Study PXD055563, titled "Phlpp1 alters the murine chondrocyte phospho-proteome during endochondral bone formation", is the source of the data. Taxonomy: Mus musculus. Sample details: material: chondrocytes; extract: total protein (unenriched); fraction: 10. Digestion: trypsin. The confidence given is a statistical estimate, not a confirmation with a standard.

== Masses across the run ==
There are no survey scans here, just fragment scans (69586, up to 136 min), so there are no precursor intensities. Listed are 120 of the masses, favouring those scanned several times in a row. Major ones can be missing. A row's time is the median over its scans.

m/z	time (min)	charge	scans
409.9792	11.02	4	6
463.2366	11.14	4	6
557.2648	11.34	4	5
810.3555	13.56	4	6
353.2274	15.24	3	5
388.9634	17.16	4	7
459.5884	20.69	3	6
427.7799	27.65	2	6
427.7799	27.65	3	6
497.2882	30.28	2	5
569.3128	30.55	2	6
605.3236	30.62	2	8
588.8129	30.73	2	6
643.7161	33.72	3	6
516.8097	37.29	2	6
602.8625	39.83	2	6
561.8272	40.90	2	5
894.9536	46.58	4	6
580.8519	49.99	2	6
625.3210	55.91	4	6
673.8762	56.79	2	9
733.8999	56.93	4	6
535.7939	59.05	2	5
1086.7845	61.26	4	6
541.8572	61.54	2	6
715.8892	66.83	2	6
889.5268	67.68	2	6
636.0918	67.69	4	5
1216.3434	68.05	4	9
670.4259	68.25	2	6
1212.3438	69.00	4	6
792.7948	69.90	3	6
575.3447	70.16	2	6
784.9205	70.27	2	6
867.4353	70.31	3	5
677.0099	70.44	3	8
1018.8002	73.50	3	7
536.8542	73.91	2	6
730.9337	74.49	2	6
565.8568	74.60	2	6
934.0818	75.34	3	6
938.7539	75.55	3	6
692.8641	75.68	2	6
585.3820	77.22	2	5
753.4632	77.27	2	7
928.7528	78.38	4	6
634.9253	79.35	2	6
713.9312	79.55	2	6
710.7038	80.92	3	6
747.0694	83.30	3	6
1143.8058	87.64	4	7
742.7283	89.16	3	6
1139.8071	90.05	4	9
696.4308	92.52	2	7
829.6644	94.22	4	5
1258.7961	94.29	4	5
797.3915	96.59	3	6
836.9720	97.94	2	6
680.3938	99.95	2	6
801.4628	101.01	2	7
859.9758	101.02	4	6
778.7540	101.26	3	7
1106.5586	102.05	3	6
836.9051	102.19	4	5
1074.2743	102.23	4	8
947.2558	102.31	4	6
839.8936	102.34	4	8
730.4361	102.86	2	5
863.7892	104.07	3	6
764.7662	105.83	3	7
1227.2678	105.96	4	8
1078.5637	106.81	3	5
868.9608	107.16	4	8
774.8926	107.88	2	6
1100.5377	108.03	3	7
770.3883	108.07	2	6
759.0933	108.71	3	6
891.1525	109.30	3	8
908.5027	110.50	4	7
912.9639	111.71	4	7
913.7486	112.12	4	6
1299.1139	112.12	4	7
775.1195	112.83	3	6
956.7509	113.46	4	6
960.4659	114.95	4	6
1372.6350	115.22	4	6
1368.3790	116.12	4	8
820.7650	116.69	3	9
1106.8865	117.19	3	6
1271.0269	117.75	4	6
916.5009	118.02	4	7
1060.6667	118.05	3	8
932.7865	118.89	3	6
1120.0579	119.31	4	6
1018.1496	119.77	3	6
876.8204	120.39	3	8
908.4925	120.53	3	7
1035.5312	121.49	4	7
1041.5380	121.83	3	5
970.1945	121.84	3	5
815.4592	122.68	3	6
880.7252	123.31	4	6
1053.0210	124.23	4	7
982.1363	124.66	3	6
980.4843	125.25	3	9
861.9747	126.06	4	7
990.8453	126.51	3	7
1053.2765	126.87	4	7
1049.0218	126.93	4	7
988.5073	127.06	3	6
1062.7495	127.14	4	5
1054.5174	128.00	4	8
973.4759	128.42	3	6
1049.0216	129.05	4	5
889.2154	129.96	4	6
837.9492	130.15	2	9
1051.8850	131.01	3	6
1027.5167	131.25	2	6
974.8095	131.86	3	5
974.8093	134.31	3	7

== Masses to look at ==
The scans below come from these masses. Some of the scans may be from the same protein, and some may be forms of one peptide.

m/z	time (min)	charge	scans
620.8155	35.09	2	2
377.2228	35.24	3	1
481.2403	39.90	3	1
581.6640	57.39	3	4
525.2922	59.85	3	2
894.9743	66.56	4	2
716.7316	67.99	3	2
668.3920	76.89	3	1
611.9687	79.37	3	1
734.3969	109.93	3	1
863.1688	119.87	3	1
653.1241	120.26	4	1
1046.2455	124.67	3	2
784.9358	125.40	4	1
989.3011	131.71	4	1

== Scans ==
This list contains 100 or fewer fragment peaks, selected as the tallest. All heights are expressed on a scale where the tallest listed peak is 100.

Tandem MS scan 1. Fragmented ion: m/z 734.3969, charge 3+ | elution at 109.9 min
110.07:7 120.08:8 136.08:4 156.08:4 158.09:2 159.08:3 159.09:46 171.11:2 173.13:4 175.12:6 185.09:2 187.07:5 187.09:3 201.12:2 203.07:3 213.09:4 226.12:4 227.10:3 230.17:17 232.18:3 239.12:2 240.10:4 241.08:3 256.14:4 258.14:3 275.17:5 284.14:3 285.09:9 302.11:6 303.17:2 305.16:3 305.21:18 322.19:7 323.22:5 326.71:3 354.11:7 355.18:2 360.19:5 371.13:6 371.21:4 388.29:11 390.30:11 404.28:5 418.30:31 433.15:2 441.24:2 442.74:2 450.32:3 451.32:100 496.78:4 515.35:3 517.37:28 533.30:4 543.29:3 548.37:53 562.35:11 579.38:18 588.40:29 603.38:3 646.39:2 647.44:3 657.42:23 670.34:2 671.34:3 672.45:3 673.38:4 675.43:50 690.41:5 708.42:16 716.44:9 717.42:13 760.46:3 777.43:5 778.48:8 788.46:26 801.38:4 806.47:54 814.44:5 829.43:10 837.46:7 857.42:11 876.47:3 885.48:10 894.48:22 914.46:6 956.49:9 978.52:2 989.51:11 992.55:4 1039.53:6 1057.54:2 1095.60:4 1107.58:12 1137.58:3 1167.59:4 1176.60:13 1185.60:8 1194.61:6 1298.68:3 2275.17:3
Fragment ions:
ion	m/z
internal AS	159.08
immonium W	159.09
internal VA	171.11
internal SL-28	173.13
internal GE	187.07
internal SL	201.12
internal DS	203.07
internal VAS	258.14
internal WD	302.11
cleaved tag	305.21
a1	390.30
b1	418.30
internal MWD	433.15
y1	451.32
b2	517.37
y2-17	562.35
y2	579.38
b3	588.40
a4	647.44
b4-18	657.42
b4	675.43
y3-18	690.41
y3	708.42
a5	778.48
b5-18	788.46
b5	806.47
y4	837.46
y5-18	876.47
y5	894.48
b6	992.55
b7	1107.58
b8-18	1176.60
b8	1194.61
Best match: (tmtpro)-IVASMWDSLGEEQK(tmtpro) (99%)

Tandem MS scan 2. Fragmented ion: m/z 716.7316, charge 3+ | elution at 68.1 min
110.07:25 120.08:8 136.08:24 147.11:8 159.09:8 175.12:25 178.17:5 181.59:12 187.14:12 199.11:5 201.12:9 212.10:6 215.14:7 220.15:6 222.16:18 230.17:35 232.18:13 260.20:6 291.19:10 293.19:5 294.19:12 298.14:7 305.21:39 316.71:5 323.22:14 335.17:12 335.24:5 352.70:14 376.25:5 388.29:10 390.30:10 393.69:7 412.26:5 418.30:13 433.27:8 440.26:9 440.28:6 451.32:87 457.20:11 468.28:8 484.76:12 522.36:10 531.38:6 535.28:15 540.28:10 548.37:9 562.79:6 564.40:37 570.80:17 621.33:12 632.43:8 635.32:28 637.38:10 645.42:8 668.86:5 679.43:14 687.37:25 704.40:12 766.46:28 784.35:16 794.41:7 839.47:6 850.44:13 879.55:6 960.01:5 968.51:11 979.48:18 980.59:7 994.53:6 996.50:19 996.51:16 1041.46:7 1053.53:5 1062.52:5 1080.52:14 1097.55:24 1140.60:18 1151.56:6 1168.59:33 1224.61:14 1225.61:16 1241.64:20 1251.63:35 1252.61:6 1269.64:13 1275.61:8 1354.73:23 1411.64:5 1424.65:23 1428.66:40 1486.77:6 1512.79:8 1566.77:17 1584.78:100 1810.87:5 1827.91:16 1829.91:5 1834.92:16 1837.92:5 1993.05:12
Fragment ions:
ion	m/z
immonium Y	136.08
internal TL-28	187.14
internal LS	201.12
internal TL	215.14
cleaved tag	305.21
b3^2	352.70
b1	433.27
y5^2	440.28
y1	451.32
b6-18^2	540.28
y2	564.40
b8^2	635.32
y3	679.43
b3-17	687.37
b3	704.40
y4	766.46
b4-17	850.44
y5	879.55
a5	968.51
b5-17	979.48
y6	980.59
b5	996.50
b6-17	1080.52
b6	1097.55
a7	1140.60
b7-17	1151.56
b7	1168.59
a8	1241.64
b8-18	1251.63
b8-17	1252.61
b8	1269.64
b11-18	1566.77
b11	1584.78
Best match: (tmtpro)-QRDYETATLSDIK(tmtpro) (99%)

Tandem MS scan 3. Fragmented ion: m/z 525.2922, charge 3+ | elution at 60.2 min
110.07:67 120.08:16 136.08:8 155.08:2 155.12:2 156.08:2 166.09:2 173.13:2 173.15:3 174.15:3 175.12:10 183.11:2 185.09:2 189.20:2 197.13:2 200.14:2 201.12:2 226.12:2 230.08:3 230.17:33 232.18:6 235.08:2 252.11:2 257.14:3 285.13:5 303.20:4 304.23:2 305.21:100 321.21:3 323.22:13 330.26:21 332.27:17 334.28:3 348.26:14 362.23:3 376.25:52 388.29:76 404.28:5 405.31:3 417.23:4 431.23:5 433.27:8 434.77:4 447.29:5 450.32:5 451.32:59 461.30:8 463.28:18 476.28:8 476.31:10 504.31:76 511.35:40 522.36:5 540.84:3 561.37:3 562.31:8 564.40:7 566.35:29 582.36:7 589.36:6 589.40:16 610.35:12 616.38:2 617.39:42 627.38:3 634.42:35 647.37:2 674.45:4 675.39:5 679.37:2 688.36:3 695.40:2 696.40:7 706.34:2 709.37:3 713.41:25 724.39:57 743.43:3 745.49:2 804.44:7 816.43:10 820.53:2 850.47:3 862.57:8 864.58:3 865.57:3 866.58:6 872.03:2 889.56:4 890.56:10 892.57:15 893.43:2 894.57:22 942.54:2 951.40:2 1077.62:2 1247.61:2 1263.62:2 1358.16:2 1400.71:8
Fragment ions:
ion	m/z
immonium H	110.07
immonium F	120.08
cleaved tag	305.21
a1	348.26
b1	376.25
b5^2	431.23
y1	451.32
b2	463.28
y2	566.35
a3	582.36
b3	610.35
y3-18	695.40
a4	696.40
y3	713.41
b4	724.39
y4	850.47
Best match: (tmtpro)-ASFNHFDK(tmtpro) (99%)

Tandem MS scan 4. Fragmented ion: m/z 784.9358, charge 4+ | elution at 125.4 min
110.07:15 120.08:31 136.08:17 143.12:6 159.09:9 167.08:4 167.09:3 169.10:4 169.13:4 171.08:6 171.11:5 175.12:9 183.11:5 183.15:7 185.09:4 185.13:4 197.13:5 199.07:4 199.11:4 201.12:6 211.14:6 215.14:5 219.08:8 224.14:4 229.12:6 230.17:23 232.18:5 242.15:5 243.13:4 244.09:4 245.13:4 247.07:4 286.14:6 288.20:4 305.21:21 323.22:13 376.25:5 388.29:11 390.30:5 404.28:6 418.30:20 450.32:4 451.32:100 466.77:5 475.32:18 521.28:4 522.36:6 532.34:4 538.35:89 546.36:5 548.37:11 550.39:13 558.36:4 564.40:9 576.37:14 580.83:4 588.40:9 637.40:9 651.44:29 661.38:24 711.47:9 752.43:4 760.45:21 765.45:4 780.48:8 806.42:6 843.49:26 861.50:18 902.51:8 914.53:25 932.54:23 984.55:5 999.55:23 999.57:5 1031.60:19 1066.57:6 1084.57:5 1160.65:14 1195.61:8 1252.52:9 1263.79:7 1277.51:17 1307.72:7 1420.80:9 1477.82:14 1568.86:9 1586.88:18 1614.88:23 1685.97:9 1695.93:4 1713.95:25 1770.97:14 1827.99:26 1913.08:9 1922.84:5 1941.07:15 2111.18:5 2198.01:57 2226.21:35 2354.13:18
Fragment ions:
ion	m/z
immonium H	110.07
immonium F	120.08
internal AV-28	143.12
internal AV	171.11
internal VT-18	183.11
internal VT	201.12
internal EI-28	215.14
internal DM-28	219.08
internal VE	229.12
internal EI	243.13
internal GAD	244.09
internal DM	247.07
internal ADV	286.14
cleaved tag	305.21
a1	390.30
b1	418.30
y1	451.32
b2	475.32
y2	538.35
b3	546.36
y3	651.44
b4	661.38
b5	760.45
y4	780.48
b6-18	843.49
b6	861.50
b7-18	914.53
b7	932.54
b18^2	999.55
b8	1031.60
b9	1160.65
b10	1307.72
b11	1420.80
b12	1477.82
precursor^2	1568.86
a13	1586.88
b13	1614.88
b14-18	1695.93
b14	1713.95
b15	1770.97
b16	1827.99
a17	1913.08
b17	1941.07
b19	2111.18
b20	2226.21
Best match: (tmtpro)-LGADVTAVEFLGHVGGIGIDMEISK(tmtpro) (99%)

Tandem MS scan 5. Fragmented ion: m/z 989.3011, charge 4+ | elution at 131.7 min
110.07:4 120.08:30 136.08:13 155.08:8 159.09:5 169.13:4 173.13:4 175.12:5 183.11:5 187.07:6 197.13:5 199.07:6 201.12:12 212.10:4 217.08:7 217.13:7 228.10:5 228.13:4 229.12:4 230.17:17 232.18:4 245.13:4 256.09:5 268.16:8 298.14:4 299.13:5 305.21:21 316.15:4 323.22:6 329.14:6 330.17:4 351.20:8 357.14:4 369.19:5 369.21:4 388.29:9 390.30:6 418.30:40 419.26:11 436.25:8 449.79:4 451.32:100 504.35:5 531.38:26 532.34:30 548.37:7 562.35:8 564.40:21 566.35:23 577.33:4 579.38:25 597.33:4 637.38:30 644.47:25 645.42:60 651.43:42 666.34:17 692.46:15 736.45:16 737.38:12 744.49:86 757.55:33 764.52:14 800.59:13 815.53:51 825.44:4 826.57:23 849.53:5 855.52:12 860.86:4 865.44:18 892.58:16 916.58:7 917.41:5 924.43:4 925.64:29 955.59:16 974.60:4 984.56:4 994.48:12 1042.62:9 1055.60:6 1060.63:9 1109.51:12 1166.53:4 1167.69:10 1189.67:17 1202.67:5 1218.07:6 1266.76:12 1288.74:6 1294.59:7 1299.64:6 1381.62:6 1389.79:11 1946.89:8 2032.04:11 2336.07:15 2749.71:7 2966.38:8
Fragment ions:
ion	m/z
immonium F	120.08
internal PG	155.08
internal VT-28	173.13
internal VT-18	183.11
internal SE-18	199.07
internal VT	201.12
internal SE	217.08
internal PF-28	217.13
internal EV	229.12
internal PF	245.13
internal PGI	268.16
cleaved tag	305.21
internal EVT	330.17
internal PGIT	369.21
b1	419.26
y1	451.32
a2	504.35
b2	532.34
y2	564.40
internal PGITID	597.33
b3	645.42
y3	651.43
b4	744.49
y4	764.52
b5	815.53
y6	892.58
b6	916.58
b7-18	955.59
b8-18	1042.62
b8	1060.63
y9	1167.69
b9	1189.67
y10	1266.76
b10	1288.74
b11	1389.79
Best match: (tmtpro)-NILVATGSEVTPFPGITIDEDTIVSSTGALSLK(tmtpro) (99%)

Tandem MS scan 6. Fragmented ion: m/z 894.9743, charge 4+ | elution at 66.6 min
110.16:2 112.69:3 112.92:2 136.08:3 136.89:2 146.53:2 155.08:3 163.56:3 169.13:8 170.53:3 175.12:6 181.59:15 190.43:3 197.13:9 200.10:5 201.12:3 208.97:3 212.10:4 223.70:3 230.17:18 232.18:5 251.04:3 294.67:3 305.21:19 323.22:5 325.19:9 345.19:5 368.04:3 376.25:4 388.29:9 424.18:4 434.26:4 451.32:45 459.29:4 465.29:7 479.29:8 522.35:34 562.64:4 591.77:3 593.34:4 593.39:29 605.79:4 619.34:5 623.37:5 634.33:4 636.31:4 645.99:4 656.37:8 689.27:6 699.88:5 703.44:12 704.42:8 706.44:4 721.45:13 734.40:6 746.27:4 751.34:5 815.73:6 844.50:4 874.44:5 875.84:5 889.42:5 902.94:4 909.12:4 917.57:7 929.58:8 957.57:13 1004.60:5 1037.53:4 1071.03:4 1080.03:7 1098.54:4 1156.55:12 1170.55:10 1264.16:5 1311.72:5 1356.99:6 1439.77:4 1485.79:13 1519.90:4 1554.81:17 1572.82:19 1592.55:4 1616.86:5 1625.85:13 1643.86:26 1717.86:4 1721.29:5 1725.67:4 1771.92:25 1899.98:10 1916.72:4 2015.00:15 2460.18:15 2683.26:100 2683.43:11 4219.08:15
Fragment ions:
ion	m/z
internal PV-28	169.13
internal PV	197.13
internal AQ	200.10
internal IS	201.12
cleaved tag	305.21
internal PVQ	325.19
b1	376.25
y1	451.32
y6^2	459.29
b6^2	479.29
y2	522.35
y3	593.39
b9^2	656.37
b10^2	699.88
y4-18	703.44
y4-17	704.42
y4	721.45
b11-18^2	734.40
b5	844.50
y6	917.57
a6	929.58
b6	957.57
y7	1004.60
y18-18^2	1037.53
b18-18^2	1071.03
b18^2	1080.03
b9	1311.72
b11	1485.79
b12-18	1554.81
b12	1572.82
b13-18	1625.85
b13	1643.86
b14	1771.92
b15	1899.98
b16	2015.00
b21	2460.18
Best match: (tmtpro)-ARPSQLPEQSSSAQQN(deam)GSVSDISPVQAAK(tmtpro) (98%)

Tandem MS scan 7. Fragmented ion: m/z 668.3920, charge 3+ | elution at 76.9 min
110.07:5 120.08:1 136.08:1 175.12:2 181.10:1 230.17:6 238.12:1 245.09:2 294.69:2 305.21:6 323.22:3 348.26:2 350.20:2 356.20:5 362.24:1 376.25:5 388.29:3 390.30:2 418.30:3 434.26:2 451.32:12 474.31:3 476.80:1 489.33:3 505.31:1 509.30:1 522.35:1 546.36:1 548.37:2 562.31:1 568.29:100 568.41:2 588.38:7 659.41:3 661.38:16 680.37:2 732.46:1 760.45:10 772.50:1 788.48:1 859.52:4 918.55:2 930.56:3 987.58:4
Fragment ions:
ion	m/z
immonium H	110.07
y2^2	294.69
cleaved tag	305.21
a1	348.26
b1	376.25
y1	451.32
b2	489.33
b3	546.36
y2	588.38
y3	659.41
b4	661.38
a5	732.46
b5	760.45
y4	772.50
b6	859.52
b7	930.56
b8	987.58
Best match: (tmtpro)-AIGDVVAGPM(ox)LAHK(tmtpro) (85%); else (tmtpro)-AIGDVVAGP(ox)MLAHK(tmtpro) (10%)

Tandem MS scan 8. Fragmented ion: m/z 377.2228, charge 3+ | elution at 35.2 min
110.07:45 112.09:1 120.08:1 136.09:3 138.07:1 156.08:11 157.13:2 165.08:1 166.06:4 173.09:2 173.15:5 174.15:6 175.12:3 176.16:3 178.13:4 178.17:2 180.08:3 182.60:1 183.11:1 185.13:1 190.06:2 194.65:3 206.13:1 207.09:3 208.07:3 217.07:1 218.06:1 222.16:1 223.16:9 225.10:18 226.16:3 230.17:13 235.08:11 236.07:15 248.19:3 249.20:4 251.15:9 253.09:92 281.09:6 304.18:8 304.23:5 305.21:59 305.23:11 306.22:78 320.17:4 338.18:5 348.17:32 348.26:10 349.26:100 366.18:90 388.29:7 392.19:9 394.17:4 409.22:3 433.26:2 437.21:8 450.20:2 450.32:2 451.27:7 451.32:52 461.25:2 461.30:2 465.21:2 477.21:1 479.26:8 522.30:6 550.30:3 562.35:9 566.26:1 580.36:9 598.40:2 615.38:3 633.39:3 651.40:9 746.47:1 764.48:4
Fragment ions:
ion	m/z
immonium H	110.07
y1^2	226.16
cleaved tag	305.21
a3	338.18
b3-18	348.17
b3	366.18
internal DHLA	437.21
a4	451.27
y1	451.32
b4-18	461.25
b4	479.26
a5	522.30
b5	550.30
y2-18	562.35
y2	580.36
y3-18	633.39
y3	651.40
y4-18	746.47
y4	764.48
Best match: LDHLAEK(tmtpro) (98%)

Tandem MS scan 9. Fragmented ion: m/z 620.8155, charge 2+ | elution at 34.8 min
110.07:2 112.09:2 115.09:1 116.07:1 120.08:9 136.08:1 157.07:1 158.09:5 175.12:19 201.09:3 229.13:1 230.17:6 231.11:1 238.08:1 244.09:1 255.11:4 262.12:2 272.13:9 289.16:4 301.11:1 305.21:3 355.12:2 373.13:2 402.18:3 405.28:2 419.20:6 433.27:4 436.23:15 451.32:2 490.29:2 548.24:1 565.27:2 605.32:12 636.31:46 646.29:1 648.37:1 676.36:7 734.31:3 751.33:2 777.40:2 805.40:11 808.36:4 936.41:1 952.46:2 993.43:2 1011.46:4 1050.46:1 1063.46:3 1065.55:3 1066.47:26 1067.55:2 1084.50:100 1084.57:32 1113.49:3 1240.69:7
Fragment ions:
ion	m/z
immonium R-17	112.09
immonium F	120.08
y1-17	158.09
y1	175.12
internal AE	201.09
internal GDA	244.09
internal FN	262.12
y2-17	272.13
y2	289.16
cleaved tag	305.21
internal GDAE	373.13
a1	405.28
y3-17	419.20
b1	433.27
y3	436.23
b2	490.29
y4-17	548.24
y4	565.27
b3	605.32
y5	636.31
a4	648.37
b4	676.36
y6-17	734.31
y6	751.33
a5	777.40
b5	805.40
y7	808.36
b6	952.46
Best match: (tmtpro)-QGDAEFNR (99%)

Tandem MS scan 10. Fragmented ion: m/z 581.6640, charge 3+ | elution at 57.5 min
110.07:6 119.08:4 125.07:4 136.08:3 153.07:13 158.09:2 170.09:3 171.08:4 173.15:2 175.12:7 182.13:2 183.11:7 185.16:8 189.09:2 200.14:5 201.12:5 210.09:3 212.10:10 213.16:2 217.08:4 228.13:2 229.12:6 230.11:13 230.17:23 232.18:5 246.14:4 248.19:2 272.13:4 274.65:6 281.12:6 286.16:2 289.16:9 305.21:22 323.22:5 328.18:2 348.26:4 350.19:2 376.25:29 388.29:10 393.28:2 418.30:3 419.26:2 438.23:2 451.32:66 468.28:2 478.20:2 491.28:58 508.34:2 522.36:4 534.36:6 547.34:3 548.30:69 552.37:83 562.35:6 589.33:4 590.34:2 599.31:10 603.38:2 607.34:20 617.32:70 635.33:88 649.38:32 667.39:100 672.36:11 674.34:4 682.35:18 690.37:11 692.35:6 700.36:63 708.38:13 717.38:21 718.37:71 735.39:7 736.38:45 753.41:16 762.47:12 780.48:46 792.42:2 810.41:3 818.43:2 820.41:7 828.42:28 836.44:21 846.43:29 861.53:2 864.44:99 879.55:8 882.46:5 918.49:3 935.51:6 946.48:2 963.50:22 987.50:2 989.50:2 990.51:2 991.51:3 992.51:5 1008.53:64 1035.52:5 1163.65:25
Fragment ions:
ion	m/z
internal ST-18	171.08
internal VI-28	185.16
internal ST	189.09
internal QV-28	200.14
internal ID-28	201.12
internal TQ-18	212.10
internal VI	213.16
internal DT	217.08
internal QV	228.13
internal ID	229.12
internal TQ	230.11
cleaved tag	305.21
internal VID	328.18
a1	348.26
b1	376.25
y1	451.32
b2	491.28
y2-18	534.36
b3	548.30
y2	552.37
a4	607.34
b4-18	617.32
b4	635.33
y3-18	649.38
y3	667.39
a5	708.38
b5-18	718.37
b5	736.38
y4-18	762.47
y4	780.48
a6	836.44
b6-18	846.43
y5-18	861.53
b6	864.44
y5	879.55
a7	935.51
b7-17	946.48
b7	963.50
Best match: (tmtpro)-ADGSTQVIDTK(tmtpro) (99%)

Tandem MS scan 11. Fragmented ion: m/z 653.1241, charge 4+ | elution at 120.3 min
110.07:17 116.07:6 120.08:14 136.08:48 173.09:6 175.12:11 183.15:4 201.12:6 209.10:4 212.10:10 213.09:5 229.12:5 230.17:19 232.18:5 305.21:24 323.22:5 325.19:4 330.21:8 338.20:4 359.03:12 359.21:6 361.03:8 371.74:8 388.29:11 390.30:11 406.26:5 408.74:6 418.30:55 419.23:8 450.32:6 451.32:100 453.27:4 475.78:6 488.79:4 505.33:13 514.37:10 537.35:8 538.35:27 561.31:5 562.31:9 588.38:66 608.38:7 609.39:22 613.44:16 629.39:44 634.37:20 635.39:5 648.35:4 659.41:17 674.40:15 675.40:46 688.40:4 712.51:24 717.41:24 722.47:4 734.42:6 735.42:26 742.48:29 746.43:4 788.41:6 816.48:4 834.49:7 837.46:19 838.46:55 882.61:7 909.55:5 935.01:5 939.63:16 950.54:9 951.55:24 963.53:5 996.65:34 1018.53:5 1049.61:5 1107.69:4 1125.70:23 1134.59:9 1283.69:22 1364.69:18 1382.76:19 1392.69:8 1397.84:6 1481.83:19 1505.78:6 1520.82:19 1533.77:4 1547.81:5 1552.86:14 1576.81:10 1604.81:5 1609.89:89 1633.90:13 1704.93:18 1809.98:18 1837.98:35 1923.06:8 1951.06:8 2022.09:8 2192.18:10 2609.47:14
Compared with scan 7, the neutral mass is about 606.31 Da heavier. The peaks in common include scan 7's y1, y2 and y3.
Fragment ions:
ion	m/z
immonium H	110.07
immonium Y	136.08
internal AH	209.10
internal PN	212.10
cleaved tag	305.21
internal PNI	325.19
y3^2	330.21
a1	390.30
b1	418.30
y1	451.32
y2	588.38
b3	629.39
y3	659.41
b4	742.48
b9	1283.69
b10	1382.76
b11	1481.83
y12	1520.82
b12	1552.86
b13	1609.89
y13	1633.90
y14	1704.93
a15	1809.98
b15	1837.98
a16	1923.06
b16	1951.06
b17	2022.09
y18	2192.18
precursor	2609.47
Best match: (tmtpro)-IPNIYAIGDVVAGPMLAHK(tmtpro), carrying a sodium ion in place of a proton (+21.982 Da) at an undetermined site (90%)

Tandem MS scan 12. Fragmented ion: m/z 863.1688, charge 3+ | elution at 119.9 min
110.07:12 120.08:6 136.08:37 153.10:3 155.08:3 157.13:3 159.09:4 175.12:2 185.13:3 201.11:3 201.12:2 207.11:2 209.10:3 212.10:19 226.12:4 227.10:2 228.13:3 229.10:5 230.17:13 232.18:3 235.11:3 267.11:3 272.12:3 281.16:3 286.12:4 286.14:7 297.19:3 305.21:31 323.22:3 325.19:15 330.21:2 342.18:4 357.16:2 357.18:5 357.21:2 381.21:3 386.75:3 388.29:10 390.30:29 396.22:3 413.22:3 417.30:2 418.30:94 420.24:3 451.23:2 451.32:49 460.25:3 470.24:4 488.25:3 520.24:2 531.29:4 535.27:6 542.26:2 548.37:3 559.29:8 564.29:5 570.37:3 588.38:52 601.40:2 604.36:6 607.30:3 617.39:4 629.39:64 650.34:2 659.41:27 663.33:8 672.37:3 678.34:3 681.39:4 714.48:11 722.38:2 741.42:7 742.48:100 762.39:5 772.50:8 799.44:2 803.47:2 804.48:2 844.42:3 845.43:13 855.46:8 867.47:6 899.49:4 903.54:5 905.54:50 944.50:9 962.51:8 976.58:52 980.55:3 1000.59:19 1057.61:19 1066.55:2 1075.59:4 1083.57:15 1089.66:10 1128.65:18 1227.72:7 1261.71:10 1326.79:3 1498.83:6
Against scan 11, the neutral mass is about 21.98 Da lighter. Recurring here: that scan's b1, b3, b4, y1, y2, y3 and y3^2. Shifted by that mass: scan 11's b9 to 1261.71, y12 to 1498.83.
Fragment ions:
ion	m/z
immonium H	110.07
immonium Y	136.08
internal GP	155.08
internal AI-28	157.13
internal AI	185.13
internal PM-28	201.11
internal YA-28	207.11
internal AH	209.10
internal PN	212.10
internal AGP	226.12
internal NI	228.13
internal PM	229.10
internal YA	235.11
internal GDV	272.12
internal GPM	286.12
internal IGD	286.14
cleaved tag	305.21
internal PNI	325.19
y3^2	330.21
internal PML	342.18
internal AGPM	357.16
internal AIGD	357.18
y4^2	386.75
a1	390.30
internal PMLA	413.22
b1	418.30
y1	451.32
internal PNIY	488.25
internal PNIYA	559.29
y2-18	570.37
y2	588.38
a3	601.40
b3	629.39
y3	659.41
internal PNIYAI	672.37
a4	714.48
b4	742.48
y4	772.50
y5	903.54
b5	905.54
b6	976.58
y6	1000.59
y7	1057.61
b7	1089.66
y8	1128.65
y9	1227.72
b9	1261.71
y10	1326.79
y12	1498.83
Best match: (tmtpro)-IPNIYAIGDVVAGPMLAHK(tmtpro) (99%)
Probably co-isolated: (tmtpro)-DDQVTVIGAGVTLHEALAAAESLK(tmtpro)K(tmtpro) (4+), giving b2 535.27, b3 663.33, b4 762.39, b6 962.51, b7 1075.59

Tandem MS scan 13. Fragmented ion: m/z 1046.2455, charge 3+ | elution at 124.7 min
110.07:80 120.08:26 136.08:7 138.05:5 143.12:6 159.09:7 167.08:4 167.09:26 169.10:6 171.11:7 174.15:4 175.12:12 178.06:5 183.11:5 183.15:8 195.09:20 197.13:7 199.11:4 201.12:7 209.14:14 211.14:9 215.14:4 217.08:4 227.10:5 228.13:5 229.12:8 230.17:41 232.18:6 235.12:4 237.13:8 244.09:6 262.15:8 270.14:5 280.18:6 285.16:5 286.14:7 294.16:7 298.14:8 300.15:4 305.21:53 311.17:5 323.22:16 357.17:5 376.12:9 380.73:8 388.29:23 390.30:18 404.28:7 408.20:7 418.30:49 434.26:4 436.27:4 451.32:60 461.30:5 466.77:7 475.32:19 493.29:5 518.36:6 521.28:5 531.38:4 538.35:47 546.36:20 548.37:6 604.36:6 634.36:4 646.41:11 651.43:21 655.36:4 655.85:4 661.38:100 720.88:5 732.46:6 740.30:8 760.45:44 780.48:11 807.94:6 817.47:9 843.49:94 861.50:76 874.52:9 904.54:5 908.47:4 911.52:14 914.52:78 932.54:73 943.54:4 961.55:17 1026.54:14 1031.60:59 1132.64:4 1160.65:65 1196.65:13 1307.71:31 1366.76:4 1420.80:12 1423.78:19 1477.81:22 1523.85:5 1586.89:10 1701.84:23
Same neutral mass as scan 4, at another charge. Shared peaks include scan 4's b9, b10, b11, b12, y1, y2, y3 and y4.
Fragment ions:
ion	m/z
immonium H	110.07
immonium F	120.08
internal AV-28	143.12
internal GH-28	167.09
internal AV	171.11
internal VT-18	183.11
internal GH	195.09
internal VT	201.12
internal HV-28	209.14
internal GGI	228.13
internal VE	229.12
internal HV	237.13
internal GAD	244.09
internal GGIG	285.16
internal ADV	286.14
internal GHV	294.16
internal AVE	300.15
cleaved tag	305.21
internal DME	376.12
a1	390.30
b1	418.30
y1	451.32
b2	475.32
a3	518.36
y2	538.35
b3	546.36
y3	651.43
b4	661.38
a5	732.46
b5	760.45
y4	780.48
b13^2	807.94
b6-18	843.49
b6	861.50
a7	904.54
y5	911.52
b7-18	914.52
b7	932.54
y6	1026.54
b8	1031.60
a9	1132.64
b9	1160.65
y8	1196.65
b10	1307.71
y10	1366.76
b11	1420.80
y11	1423.78
b12	1477.81
Best match: (tmtpro)-LGADVTAVEFLGHVGGIGIDMEISK(tmtpro) (99%)

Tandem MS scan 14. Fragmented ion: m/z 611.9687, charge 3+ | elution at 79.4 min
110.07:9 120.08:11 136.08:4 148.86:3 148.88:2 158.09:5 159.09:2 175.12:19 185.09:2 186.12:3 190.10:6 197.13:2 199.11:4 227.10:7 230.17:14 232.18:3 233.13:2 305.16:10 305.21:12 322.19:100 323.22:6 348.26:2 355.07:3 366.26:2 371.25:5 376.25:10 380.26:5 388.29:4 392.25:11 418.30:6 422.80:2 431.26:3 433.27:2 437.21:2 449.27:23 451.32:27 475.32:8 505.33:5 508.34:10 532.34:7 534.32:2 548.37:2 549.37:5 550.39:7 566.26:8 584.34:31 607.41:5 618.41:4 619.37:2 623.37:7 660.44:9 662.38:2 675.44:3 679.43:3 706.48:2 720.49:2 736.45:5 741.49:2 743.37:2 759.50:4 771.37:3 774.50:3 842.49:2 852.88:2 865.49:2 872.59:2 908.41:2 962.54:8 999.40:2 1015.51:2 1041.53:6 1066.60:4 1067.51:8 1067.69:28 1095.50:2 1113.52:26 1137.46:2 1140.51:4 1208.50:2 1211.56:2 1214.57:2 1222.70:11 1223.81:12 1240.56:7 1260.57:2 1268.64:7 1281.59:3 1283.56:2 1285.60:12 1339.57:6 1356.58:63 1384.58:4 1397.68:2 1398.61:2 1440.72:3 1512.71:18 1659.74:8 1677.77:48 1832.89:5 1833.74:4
Fragment ions:
ion	m/z
immonium F	120.08
y1-17	158.09
y1	175.12
y2-17	305.16
cleaved tag	305.21
y2	322.19
a1	348.26
b1	376.25
b2	433.27
y3	437.21
b3	534.32
y4	566.26
b4	662.38
y7	908.41
b9	1268.64
y10-17	1283.56
b10	1397.68
b11	1512.71
Best match: (tmtpro)-AGTQIENIDEDFR and a sodium ion in place of a proton (+21.982 Da), position not fixed by the fragments (90%)

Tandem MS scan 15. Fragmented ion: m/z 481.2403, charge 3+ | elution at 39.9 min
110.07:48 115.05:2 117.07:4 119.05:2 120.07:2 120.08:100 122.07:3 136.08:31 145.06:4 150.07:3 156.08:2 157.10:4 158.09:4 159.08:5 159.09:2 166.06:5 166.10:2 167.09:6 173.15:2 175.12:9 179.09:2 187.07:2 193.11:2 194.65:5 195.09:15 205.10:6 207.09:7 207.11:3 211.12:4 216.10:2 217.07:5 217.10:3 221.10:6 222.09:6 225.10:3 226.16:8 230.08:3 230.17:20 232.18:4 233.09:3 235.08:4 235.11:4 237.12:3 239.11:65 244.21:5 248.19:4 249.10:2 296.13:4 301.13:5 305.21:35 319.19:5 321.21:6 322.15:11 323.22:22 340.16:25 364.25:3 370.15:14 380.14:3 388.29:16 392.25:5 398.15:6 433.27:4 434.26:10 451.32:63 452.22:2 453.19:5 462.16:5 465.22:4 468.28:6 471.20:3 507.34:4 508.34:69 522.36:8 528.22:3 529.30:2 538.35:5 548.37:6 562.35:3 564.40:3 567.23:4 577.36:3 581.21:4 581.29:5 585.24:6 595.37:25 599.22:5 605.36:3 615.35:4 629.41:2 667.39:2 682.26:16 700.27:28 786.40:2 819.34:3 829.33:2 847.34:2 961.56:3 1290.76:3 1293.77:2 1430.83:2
Fragment ions:
ion	m/z
immonium H	110.07
internal GG	115.05
internal SG-28	117.07
immonium F	120.08
internal SG	145.06
internal TM-28	205.10
internal FS-28	207.11
a2	211.12
internal FS-18	217.10
b2-18	221.10
y1^2	226.16
internal GGD	230.08
internal TM	233.09
internal FS	235.11
b2	239.11
cleaved tag	305.21
b3-18	322.15
b3	340.16
y1	451.32
b4-18	453.19
b4	471.20
y2	508.34
b5	528.22
b6-18	567.23
y3-18	577.36
b6	585.24
y3	595.37
b7-18	682.26
b7	700.27
a8	819.34
b8-18	829.33
b8	847.34
Best match: THTMGGDFSGK(tmtpro) (99%)

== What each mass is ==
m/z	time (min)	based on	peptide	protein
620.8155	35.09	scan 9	(tmtpro)-QGDAEFNR	Actn4
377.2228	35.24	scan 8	LDHLAEK(tmtpro)	Actn4 (or a close relative)
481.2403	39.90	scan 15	THTMGGDFSGK(tmtpro)	Kif2a
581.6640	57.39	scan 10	(tmtpro)-ADGSTQVIDTK(tmtpro)	Dld
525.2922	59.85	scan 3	(tmtpro)-ASFNHFDK(tmtpro)	Actn4
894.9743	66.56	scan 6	(tmtpro)-ARPSQLPEQSSSAQQN(deam)GSVSDISPVQAAK(tmtpro)	Kif2a
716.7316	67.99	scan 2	(tmtpro)-QRDYETATLSDIK(tmtpro)	Actn4
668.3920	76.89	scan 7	(tmtpro)-AIGDVVAGPM(ox)LAHK(tmtpro) (site uncertain)	Dld
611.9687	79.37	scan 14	(tmtpro)-AGTQIENIDEDFR with a sodium ion in place of a proton (+21.982 Da); the site is not settled	Actn4
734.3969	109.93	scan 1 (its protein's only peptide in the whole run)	(tmtpro)-IVASMWDSLGEEQK(tmtpro)	Tox4 (or a close relative) (rests on one peptide)
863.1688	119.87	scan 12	(tmtpro)-IPNIYAIGDVVAGPMLAHK(tmtpro)	Dld
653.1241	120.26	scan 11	(tmtpro)-IPNIYAIGDVVAGPMLAHK(tmtpro) plus a sodium ion in place of a proton (+21.982 Da), site not determined	Dld
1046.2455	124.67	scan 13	(tmtpro)-LGADVTAVEFLGHVGGIGIDMEISK(tmtpro)	Dld
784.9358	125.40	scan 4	(tmtpro)-LGADVTAVEFLGHVGGIGIDMEISK(tmtpro)	Dld
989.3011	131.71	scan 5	(tmtpro)-NILVATGSEVTPFPGITIDEDTIVSSTGALSLK(tmtpro)	Dld

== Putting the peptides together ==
- Scans 2, 3, 8, 9 and 14: 5 peptides of Alpha-actinin-4 (Actn4, P57780). These scans cover residues 68-80, 412-418, 439-451, 773-780 and 807-814 of its 912 residues. 1 of the peptides could also come from a close relative.
- Scans 4, 5, 7, 10, 11, 12 and 13: 5 peptides of Dihydrolipoyl dehydrogenase, mitochondrial (Dld, O08749). These scans cover residues 167-210, 235-259 and 347-365 of its 509 residues.
- Scans 6 and 15: 2 peptides of Kinesin-like protein KIF2A (Kif2a, P28740). These scans cover residues 117-145 and 319-329 of its 705 residues.